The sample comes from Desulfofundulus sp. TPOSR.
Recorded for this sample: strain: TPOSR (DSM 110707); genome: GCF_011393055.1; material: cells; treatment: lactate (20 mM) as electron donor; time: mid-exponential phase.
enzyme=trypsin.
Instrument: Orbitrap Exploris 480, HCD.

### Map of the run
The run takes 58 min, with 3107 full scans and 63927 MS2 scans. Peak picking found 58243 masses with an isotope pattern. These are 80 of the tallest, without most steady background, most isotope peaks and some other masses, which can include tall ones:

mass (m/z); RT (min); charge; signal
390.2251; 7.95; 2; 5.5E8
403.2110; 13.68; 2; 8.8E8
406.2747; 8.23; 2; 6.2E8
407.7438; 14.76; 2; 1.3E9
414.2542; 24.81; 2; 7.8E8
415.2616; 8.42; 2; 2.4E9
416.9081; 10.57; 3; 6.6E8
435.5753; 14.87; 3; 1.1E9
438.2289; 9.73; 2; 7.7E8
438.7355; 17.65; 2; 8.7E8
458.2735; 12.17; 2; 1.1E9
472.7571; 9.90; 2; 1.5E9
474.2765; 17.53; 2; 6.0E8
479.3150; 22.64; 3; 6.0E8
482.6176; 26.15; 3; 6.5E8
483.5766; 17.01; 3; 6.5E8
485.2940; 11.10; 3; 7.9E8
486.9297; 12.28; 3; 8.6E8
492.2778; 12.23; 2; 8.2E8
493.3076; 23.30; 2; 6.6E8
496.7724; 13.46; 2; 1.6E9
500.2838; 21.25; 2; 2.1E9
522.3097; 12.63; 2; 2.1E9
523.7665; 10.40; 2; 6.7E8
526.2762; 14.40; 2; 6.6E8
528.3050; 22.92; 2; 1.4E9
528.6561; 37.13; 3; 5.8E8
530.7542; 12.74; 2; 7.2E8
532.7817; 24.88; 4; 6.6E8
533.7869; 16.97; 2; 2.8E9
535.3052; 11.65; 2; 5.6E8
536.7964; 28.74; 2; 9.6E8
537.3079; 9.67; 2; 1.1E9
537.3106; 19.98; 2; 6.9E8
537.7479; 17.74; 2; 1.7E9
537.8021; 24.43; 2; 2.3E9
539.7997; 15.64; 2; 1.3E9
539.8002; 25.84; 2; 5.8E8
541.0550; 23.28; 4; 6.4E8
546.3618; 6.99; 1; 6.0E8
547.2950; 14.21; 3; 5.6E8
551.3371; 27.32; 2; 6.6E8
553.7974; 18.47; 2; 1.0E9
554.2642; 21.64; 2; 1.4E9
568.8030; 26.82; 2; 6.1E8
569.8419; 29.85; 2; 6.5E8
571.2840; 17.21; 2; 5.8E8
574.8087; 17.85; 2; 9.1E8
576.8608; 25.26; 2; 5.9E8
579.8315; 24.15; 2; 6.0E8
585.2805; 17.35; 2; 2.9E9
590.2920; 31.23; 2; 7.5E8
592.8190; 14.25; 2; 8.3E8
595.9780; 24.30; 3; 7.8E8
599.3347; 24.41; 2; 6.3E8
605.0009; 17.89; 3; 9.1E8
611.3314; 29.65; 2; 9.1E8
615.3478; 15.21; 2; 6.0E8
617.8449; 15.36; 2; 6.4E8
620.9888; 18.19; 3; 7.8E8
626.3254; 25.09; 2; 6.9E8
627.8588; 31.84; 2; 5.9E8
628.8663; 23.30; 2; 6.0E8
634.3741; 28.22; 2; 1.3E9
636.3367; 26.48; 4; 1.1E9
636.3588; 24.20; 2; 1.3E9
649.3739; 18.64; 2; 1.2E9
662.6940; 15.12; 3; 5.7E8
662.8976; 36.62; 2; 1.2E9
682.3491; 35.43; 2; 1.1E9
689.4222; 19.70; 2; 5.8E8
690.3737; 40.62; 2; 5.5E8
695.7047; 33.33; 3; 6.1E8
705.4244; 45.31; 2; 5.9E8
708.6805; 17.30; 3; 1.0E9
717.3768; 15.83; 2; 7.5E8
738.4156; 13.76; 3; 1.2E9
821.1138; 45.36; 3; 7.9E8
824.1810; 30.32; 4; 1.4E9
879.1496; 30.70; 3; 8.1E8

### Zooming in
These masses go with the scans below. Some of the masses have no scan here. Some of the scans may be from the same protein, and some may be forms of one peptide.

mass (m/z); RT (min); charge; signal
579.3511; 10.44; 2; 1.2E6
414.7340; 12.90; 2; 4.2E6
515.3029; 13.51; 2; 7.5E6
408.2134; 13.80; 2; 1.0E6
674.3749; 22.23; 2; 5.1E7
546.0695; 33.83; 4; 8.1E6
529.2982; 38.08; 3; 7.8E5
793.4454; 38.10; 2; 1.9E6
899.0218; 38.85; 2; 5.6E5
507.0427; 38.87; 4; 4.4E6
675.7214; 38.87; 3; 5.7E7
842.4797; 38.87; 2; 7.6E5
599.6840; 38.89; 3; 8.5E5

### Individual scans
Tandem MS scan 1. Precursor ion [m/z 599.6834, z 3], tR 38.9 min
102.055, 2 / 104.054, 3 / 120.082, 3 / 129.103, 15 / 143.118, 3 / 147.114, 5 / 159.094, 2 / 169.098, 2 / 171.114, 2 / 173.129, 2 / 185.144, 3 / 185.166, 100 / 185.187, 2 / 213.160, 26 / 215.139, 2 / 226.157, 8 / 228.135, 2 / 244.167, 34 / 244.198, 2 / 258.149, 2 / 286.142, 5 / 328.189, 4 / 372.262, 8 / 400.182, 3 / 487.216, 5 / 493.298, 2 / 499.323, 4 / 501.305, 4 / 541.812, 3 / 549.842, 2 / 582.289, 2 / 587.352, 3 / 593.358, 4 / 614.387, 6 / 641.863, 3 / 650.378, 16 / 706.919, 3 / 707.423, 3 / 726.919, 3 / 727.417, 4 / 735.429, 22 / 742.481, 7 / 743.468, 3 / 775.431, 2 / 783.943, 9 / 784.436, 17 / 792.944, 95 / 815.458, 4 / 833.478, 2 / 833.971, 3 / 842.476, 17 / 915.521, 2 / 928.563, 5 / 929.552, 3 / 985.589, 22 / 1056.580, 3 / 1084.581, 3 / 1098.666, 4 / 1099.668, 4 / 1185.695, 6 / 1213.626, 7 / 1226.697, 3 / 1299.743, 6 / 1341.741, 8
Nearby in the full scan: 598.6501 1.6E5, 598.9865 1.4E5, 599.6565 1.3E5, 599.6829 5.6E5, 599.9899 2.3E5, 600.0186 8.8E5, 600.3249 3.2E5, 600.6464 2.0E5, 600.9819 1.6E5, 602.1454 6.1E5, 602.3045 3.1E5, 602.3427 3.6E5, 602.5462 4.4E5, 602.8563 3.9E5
Potential peptides:
* LVDGLNSLGWKLEKPK (0.99)
Identified fragments: y1 +K = 147.11, y2 +P = 244.17, y3 +K = 372.26, y4 +E = 501.31, y5 +L = 614.39, y6 +K = 742.48, y7 +W = 928.56, y8 +G = 985.59, y8++ = 493.30, y9 +L = 1098.67, y9++ = 549.84, y10 +S = 1185.70, y10++ = 593.36, y11 +N = 1299.74, y11++ = 650.38, y12++ +L = 706.92, y13++ +G = 735.43, y14++ +D = 792.94, y15++ +V = 842.48, b2 +LV = 213.16, b3 +D = 328.19, y1-H2O = 129.10, y2-H2O = 226.16, y11-NH3++ = 641.86, y13-NH3++ = 726.92, y14-H2O++ = 783.94, y14-NH3++ = 784.44, y15-H2O++ = 833.48, y15-NH3++ = 833.97, a2 = 185.17, internal-GL-CO = 143.12, internal-GL = 171.11, internal-LN = 228.14, internal-DGL = 286.14, internal-DGLN = 400.18, internal-KLEK = 499.32, imm(E) = 102.06, imm(W) = 159.09, y12++ isotope = 707.42, y13-NH3++ isotope = 727.42, y9 isotope = 1099.67

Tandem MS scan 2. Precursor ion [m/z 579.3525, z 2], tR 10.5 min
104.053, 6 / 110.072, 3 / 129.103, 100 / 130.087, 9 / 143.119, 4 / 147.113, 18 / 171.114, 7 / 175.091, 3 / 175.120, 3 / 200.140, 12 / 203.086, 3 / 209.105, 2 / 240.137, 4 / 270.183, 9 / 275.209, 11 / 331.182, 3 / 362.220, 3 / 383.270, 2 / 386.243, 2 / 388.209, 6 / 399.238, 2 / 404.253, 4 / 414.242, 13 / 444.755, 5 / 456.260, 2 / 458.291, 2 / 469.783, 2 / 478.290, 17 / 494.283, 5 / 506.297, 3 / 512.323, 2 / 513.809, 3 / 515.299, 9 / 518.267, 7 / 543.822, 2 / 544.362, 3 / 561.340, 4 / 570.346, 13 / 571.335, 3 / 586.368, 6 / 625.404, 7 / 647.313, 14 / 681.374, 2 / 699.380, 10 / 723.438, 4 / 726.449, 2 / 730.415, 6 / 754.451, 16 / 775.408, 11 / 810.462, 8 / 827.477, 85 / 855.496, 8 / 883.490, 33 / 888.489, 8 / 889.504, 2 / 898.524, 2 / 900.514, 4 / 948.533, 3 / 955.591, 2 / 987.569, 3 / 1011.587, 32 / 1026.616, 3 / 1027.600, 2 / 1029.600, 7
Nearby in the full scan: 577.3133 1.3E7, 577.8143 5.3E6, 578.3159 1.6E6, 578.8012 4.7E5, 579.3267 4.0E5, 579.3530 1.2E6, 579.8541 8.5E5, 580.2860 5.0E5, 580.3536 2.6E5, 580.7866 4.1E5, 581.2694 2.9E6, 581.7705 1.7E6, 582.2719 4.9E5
Potential peptides:
* IERLIEEKK (0.99)
Identified fragments: y1 +K = 147.11, y2 +K = 275.21, y3 +E = 404.25, y7++ = 458.29, b3 +IER = 399.24, b4 +L = 512.32, b5 +I = 625.40, b6 +E = 754.45, b7 +E = 883.49, b8 +K = 1011.59, b8++ = 506.30, y1-H2O = 129.10, y1-NH3 = 130.09, y3-H2O = 386.24, y7-NH3 = 898.52, y8-H2O++ = 513.81, a6 = 726.45, a7 = 855.50, p-H2O++ = 570.35

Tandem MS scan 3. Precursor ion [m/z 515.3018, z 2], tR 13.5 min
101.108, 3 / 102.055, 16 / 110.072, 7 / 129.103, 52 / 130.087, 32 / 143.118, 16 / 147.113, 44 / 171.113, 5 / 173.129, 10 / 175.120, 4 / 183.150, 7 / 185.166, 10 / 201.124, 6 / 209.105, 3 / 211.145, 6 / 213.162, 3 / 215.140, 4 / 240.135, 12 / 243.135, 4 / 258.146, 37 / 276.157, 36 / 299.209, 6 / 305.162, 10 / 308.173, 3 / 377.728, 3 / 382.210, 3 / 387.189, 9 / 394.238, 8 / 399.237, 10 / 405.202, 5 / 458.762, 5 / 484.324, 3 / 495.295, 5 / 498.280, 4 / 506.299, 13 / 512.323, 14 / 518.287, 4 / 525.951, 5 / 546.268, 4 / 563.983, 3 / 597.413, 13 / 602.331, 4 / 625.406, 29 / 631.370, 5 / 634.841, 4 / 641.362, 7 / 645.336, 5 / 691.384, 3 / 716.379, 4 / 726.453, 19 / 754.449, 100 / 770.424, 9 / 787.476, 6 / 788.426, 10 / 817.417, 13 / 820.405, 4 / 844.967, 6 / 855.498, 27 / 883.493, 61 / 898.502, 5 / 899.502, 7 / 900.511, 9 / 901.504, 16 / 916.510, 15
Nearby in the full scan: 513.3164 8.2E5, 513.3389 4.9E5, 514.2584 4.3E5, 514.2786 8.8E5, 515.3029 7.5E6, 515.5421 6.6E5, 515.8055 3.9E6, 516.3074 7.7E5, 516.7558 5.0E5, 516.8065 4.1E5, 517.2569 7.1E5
Against scan 2, this peptide measures about 128.10 Da lighter. Recurring here: scan 2's b3, b4, b5, b6, b7 and y1. Moved by the same mass, divided by the ion's charge: scan 2's y3 to 276.16 (y2 here), y7++ to 394.24 (y6++ here).
Potential peptides:
* IERLIEEK (0.99)
Identified fragments: y1 +K = 147.11, y2 +E = 276.16, y3 +E = 405.20, y4 +I = 518.29, y5 +L = 631.37, y6 +R = 787.48, y6++ = 394.24, y7 +E = 916.51, y7++ = 458.76, b2 +IE = 243.14, b3 +R = 399.24, b4 +L = 512.32, b5 +I = 625.41, b6 +E = 754.45, b6++ = 377.73, b7 +E = 883.49, y1-H2O = 129.10, y1-NH3 = 130.09, y2-H2O = 258.15, y3-H2O = 387.19, y7-H2O = 898.50, b3-NH3 = 382.21, b4-NH3 = 495.30, a2 = 215.14, a4 = 484.32, a5 = 597.41, a6 = 726.45, a7 = 855.50, p-H2O++ = 506.30, imm(K) = 101.11, imm(E) = 102.06

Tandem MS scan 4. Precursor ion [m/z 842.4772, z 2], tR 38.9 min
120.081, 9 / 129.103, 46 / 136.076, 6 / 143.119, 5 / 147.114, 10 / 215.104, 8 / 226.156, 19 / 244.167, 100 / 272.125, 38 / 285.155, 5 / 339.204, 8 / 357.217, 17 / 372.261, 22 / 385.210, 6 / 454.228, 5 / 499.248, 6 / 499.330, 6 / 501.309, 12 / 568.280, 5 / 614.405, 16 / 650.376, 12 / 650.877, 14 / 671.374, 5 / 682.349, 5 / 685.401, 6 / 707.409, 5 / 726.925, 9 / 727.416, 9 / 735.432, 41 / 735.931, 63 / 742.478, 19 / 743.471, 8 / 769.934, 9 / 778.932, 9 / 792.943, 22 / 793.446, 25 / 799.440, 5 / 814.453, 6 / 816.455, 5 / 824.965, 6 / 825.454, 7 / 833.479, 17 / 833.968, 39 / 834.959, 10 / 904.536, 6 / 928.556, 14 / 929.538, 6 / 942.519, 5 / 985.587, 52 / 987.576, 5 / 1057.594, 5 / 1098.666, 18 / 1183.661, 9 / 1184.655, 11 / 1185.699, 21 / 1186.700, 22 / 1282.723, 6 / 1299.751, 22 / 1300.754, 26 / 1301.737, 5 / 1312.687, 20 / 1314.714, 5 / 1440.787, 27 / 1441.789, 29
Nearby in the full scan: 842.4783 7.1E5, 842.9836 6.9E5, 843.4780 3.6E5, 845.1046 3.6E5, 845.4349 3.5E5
Relative to scan 1, this peptide measures about 113.09 Da lighter. The two peak together, so the shorter may have broken off the longer in the ion source. The peaks in common include that scan's y7, y8, y9, y10, y11, y11++, y13++ and y14++. Shifted by that mass: that scan's b3 to 215.10 (b2 here).
Potential peptides:
* VDGLNSLGWKLEKPK (0.99)
Identified fragments: y1 +K = 147.11, y2 +P = 244.17, y3 +K = 372.26, y4 +E = 501.31, y6 +KL = 742.48, y7 +W = 928.56, y8 +G = 985.59, y9 +L = 1098.67, y10 +S = 1185.70, y11 +N = 1299.75, y11++ = 650.38, y13++ +GL = 735.43, y14++ +D = 792.94, b2 +VD = 215.10, b3 +G = 272.13, b4 +L = 385.21, b5 +N = 499.25, b11 = 1183.66, b12 +E = 1312.69, b13 +K = 1440.79, y1-H2O = 129.10, y2-H2O = 226.16, y11-NH3 = 1282.72, y13-NH3++ = 726.93, b6-H2O = 568.28, b7-NH3 = 682.35, a4 = 357.22, p-H2O++ = 833.48, p-NH3++ = 833.97, internal-GLN = 285.16, y11++ isotope = 650.88, y13++ isotope = 735.93, y14++ isotope = 793.45, b11 isotope = 1184.66, y10 isotope = 1186.70, y11 isotope = 1300.75, b13 isotope = 1441.79

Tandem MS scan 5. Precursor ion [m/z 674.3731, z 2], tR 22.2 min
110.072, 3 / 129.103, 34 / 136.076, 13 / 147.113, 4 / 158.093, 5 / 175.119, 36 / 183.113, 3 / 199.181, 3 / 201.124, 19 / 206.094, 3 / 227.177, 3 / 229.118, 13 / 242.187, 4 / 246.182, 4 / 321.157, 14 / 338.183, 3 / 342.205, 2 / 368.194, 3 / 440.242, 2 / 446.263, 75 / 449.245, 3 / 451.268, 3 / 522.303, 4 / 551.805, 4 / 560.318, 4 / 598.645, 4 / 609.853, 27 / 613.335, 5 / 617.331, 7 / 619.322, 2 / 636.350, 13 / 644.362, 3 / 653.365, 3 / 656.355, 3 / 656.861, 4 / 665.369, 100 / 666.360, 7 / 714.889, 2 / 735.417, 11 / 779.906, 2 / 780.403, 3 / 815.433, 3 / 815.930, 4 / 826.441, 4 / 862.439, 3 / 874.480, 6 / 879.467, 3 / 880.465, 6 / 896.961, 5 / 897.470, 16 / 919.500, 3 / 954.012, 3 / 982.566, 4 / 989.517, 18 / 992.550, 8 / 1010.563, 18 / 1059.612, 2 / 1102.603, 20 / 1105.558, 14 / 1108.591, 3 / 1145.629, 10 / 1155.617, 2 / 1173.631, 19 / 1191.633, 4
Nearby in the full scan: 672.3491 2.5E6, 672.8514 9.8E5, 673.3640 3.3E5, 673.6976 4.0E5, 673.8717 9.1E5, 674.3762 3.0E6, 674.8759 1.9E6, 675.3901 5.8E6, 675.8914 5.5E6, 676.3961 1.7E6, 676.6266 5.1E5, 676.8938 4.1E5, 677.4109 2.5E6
Potential peptides:
* EVIDRVNALYR (0.99)
Identified fragments: y1 +R = 175.12, y2 +Y = 338.18, y3 +L = 451.27, y4 +A = 522.30, y5 +N = 636.35, y6 +V = 735.42, y7++ +R = 446.26, y9++ +ID = 560.32, y10++ +V = 609.85, b2 +EV = 229.12, b3 +I = 342.21, b5 +DR = 613.34, b7 +VN = 826.44, b8 +A = 897.47, b8++ = 449.25, b9 +L = 1010.56, b10 +Y = 1173.63, y1-NH3 = 158.09, y2-NH3 = 321.16, y5-NH3 = 619.32, y7-NH3 = 874.48, y8-NH3 = 989.52, y9-NH3 = 1102.60, y9-NH3++ = 551.81, b8-H2O = 879.47, b8-NH3 = 880.47, b8-H2O++ = 440.24, b9-H2O = 992.55, b10-H2O = 1155.62, a2 = 201.12, a9 = 982.57, a10 = 1145.63, p-H2O++ = 665.37, imm(Y) = 136.08

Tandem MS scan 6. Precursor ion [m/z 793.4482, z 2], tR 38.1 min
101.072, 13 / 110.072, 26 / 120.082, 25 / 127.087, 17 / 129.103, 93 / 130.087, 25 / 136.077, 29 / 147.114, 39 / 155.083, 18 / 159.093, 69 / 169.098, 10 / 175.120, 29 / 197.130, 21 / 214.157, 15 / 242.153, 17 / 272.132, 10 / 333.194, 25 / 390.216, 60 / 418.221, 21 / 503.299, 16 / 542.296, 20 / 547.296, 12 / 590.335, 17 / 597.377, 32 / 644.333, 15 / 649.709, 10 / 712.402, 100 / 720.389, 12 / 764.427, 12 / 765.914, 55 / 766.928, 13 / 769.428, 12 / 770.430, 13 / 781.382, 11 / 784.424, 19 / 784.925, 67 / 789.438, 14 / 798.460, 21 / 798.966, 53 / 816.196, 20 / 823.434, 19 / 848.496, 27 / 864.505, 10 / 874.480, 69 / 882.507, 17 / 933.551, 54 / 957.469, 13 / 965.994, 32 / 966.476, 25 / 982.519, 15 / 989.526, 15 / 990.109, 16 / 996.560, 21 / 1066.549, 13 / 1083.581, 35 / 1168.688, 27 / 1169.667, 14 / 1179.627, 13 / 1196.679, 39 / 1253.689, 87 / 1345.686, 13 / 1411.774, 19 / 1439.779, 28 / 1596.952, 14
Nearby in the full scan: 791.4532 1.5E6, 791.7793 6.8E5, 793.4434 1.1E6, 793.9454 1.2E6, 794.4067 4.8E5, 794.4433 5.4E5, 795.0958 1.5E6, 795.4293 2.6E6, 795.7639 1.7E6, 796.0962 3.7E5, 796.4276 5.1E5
Potential peptides:
* RDILVDGLNSLGWK (0.90)
Identified fragments: y1 +K = 147.11, y2 +W = 333.19, y3 +G = 390.22, y4 +L = 503.30, y5 +S = 590.34, y8 +GLN = 874.48, y9 +D = 989.53, b2 +RD = 272.13, b5 +ILV = 597.38, b6 +D = 712.40, b7 +G = 769.43, b8 +L = 882.51, b9 +N = 996.56, b10 +S = 1083.58, b10++ = 542.30, b11 +L = 1196.68, b12 +G = 1253.69, b13 +W = 1439.78, b13++ = 720.39, y1-H2O = 129.10, y1-NH3 = 130.09, y13-H2O = 1411.77, b8-H2O = 864.51, b10-NH3 = 1066.55, b11-NH3 = 1179.63, p-H2O++ = 784.42, p-NH3++ = 784.93, imm(W) = 159.09

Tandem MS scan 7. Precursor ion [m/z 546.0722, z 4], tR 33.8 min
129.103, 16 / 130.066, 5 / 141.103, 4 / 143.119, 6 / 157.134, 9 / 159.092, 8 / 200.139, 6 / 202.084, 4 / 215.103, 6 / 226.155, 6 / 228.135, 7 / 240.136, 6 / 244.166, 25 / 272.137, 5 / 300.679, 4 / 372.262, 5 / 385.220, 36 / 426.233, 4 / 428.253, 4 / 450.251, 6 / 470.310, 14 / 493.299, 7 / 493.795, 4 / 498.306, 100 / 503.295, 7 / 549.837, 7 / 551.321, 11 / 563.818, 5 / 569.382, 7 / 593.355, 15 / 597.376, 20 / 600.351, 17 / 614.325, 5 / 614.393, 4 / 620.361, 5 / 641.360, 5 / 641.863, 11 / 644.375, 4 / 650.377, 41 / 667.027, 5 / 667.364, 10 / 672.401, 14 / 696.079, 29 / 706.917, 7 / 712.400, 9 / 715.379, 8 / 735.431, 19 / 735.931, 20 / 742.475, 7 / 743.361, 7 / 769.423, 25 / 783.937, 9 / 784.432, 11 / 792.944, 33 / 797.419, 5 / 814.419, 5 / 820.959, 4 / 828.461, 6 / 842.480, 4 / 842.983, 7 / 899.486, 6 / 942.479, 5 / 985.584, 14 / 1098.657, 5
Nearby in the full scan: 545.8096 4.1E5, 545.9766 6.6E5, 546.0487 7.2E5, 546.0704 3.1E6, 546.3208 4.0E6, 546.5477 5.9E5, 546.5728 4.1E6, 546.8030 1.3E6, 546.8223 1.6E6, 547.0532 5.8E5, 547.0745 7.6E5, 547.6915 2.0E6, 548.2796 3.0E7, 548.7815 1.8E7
Relative to scan 1, this peptide measures about 384.23 Da heavier. Recurring here: that scan's y9, y9++, y10++, y11++, y12++, y13++, y14++ and y15++.
Potential peptides:
* RDILVDGLNSLGWKLEKPK (0.90)
Identified fragments: y2 +PK = 244.17, y3 +K = 372.26, y5 +LE = 614.39, y6 +K = 742.48, y8 +GW = 985.58, y8++ = 493.30, y9 +L = 1098.66, y9++ = 549.84, y10++ +S = 593.36, y11++ +N = 650.38, y12++ +L = 706.92, y13++ +G = 735.43, y14++ +D = 792.94, y15++ +V = 842.48, b2 +RD = 272.14, b3 +I = 385.22, b4 +L = 498.31, b5 +V = 597.38, b6 +D = 712.40, b7 +G = 769.42, b14++ = 784.43, y1-H2O = 129.10, y2-H2O = 226.16, y11-NH3++ = 641.86, y14-H2O++ = 783.94, a4 = 470.31, a5 = 569.38, internal-NS = 202.08, internal-VD = 215.10, internal-LN = 228.14, imm(W) = 159.09, y13++ isotope = 735.93, y15++ isotope = 842.98
Likely interfering peptide: KALDWEAQINLAIDPEKAR (4+), giving b2 = 200.14, b4 = 428.25, y4 = 503.30, y5 = 600.35, y6 = 715.38, y7 = 828.46

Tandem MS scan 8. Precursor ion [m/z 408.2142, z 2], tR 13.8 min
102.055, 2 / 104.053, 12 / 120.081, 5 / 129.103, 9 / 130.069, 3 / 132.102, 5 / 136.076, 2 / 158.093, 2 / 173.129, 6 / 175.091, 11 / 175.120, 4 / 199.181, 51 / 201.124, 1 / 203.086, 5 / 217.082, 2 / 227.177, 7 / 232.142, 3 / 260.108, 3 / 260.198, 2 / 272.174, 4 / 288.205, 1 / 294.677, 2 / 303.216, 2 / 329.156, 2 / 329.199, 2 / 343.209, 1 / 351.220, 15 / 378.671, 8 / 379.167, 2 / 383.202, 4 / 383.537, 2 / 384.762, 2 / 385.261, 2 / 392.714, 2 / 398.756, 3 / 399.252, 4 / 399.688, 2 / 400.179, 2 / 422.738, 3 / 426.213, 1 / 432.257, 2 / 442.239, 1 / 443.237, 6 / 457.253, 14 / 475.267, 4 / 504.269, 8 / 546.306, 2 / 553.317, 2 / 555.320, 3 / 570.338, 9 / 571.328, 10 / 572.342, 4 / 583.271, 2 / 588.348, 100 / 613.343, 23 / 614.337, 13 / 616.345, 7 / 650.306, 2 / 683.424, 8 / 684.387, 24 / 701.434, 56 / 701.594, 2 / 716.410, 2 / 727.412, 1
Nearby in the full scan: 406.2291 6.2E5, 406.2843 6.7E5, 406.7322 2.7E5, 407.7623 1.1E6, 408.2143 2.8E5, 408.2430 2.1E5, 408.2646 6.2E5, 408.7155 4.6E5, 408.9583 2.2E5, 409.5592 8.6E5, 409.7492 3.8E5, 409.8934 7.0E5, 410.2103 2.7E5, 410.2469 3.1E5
Potential peptides:
* MAGLNGPR (0.99)
Identified fragments: y1 +R = 175.12, y2 +P = 272.17, y3 +G = 329.20, y4 +N = 443.24, y6 +GL = 613.34, y7 +A = 684.39, b2 +MA = 203.09, b3 +G = 260.11, y1-NH3 = 158.09, y4-NH3 = 426.21, a2 = 175.09, imm(M) = 104.05

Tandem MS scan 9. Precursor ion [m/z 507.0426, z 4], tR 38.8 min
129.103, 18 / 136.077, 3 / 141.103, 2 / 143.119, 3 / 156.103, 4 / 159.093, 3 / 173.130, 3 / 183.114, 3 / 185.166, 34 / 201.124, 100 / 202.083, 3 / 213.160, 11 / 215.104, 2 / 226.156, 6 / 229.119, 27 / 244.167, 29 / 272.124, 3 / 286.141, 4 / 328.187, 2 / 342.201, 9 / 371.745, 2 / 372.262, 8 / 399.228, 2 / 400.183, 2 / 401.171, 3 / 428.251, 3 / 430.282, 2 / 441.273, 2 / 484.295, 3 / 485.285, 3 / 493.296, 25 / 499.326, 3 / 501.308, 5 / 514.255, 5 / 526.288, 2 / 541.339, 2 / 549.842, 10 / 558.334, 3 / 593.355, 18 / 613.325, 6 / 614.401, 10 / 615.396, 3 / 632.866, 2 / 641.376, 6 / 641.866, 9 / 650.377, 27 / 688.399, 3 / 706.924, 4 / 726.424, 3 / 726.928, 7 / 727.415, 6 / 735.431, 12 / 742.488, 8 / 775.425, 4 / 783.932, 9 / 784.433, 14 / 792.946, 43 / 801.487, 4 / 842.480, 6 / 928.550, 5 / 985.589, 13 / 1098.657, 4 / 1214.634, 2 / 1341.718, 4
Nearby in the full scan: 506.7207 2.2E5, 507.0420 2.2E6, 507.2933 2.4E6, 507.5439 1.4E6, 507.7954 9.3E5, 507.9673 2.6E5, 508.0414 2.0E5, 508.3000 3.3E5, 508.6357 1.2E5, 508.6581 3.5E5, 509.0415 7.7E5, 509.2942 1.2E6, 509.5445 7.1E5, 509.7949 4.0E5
Relative to scan 7, this peptide measures about 156.12 Da lighter. Shared peaks include scan 7's y8++, y9++, y10++, y11++, y12++, y13++, y14++ and y15++.
Potential peptides:
* DILVDGLNSLGWKLEKPK (0.99)
Identified fragments: y2 +PK = 244.17, y3 +K = 372.26, y4 +E = 501.31, y6 +KL = 742.49, y6++ = 371.75, y8 +GW = 985.59, y8++ = 493.30, y9++ +L = 549.84, y10++ +S = 593.36, y11++ +N = 650.38, y12++ +L = 706.92, y13++ +G = 735.43, y14++ +D = 792.95, y15++ +V = 842.48, b2 +DI = 229.12, b3 +L = 342.20, b4 +V = 441.27, b6 +DG = 613.33, y1-H2O = 129.10, y2-H2O = 226.16, y8-H2O++ = 484.30, y11-H2O++ = 641.38, y11-NH3++ = 641.87, y13-H2O++ = 726.42, y14-H2O++ = 783.93, y14-NH3++ = 784.43, a2 = 201.12, internal-LV-CO = 185.17, internal-NS = 202.08, internal-LV = 213.16, internal-VD = 215.10, internal-VDG = 272.12, internal-DGL = 286.14, internal-LVD = 328.19, internal-DGLN = 400.18, internal-LNSL = 428.25, internal-KLEK = 499.33, imm(W) = 159.09

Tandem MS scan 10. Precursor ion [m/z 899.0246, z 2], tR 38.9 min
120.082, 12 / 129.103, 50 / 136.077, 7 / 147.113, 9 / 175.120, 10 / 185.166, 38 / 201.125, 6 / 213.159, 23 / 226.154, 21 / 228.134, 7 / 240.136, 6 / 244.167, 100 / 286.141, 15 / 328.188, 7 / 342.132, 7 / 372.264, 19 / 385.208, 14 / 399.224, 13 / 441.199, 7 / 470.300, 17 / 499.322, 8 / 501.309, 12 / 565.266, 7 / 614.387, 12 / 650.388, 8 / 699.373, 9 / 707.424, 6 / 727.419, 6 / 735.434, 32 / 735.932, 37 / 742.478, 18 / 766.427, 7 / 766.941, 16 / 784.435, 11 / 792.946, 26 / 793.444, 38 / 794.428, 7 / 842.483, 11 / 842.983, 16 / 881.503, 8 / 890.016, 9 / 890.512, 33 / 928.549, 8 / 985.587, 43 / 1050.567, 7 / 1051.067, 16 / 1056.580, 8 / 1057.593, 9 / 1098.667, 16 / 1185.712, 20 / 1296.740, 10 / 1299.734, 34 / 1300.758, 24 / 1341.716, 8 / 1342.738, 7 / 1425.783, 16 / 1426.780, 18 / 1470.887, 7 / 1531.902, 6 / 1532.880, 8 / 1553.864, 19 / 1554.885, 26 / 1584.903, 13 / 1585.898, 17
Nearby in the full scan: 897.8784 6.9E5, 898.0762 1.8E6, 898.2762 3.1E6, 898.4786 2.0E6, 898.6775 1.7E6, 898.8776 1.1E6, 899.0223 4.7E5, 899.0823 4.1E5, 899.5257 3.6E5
Same neutral mass as scan 1, at another charge and at about the same time. Shared peaks include that scan's y7, y8, y9, y10, y11, y13++, y14++ and y15++.
Potential peptides:
* LVDGLNSLGWKLEKPK (0.99)
Identified fragments: y1 +K = 147.11, y2 +P = 244.17, y3 +K = 372.26, y4 +E = 501.31, y5 +L = 614.39, y6 +K = 742.48, y7 +W = 928.55, y8 +G = 985.59, y9 +L = 1098.67, y10 +S = 1185.71, y11 +N = 1299.73, y13++ +GL = 735.43, y14 +D = 1584.90, y14++ = 792.95, y15++ +V = 842.48, b2 +LV = 213.16, b3 +D = 328.19, b4 +G = 385.21, b7 +LNS = 699.37, b12 = 1296.74, b13 +E = 1425.78, b14 +K = 1553.86, y1-H2O = 129.10, y2-H2O = 226.15, y14-NH3++ = 784.44, b8-H2O = 794.43, a2 = 185.17, p-H2O++ = 890.02, p-NH3++ = 890.51, internal-SL = 201.13, internal-LN = 228.13, internal-DGL = 286.14, y13++ isotope = 735.93, y14++ isotope = 793.44, y15++ isotope = 842.98, b13 isotope = 1426.78, y14 isotope = 1585.90

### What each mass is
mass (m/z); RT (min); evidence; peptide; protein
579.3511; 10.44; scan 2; IERLIEEKK; dapL
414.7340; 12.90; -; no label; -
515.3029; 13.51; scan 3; IERLIEEK; dapL
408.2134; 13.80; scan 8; MAGLNGPR; dapL
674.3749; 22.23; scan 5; EVIDRVNALYR; dapL
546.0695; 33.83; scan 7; RDILVDGLNSLGWKLEKPK; dapL
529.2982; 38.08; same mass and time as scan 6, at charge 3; RDILVDGLNSLGWK; dapL
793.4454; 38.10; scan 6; RDILVDGLNSLGWK; dapL
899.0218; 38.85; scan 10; LVDGLNSLGWKLEKPK; dapL
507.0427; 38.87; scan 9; DILVDGLNSLGWKLEKPK; dapL
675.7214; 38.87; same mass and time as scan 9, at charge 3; DILVDGLNSLGWKLEKPK; dapL
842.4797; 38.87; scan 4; VDGLNSLGWKLEKPK; dapL
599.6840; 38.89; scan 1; LVDGLNSLGWKLEKPK; dapL

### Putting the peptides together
- Scans 1, 2, 3, 4, 5, 6, 7, 8, 9 and 10: 9 peptides of LL-diaminopimelate aminotransferase (dapL, A0A1M6BR64, Desulfofundulus thermosubterraneus). These scans cover residues 20-28, 282-300 and 303-321 of its 392 residues.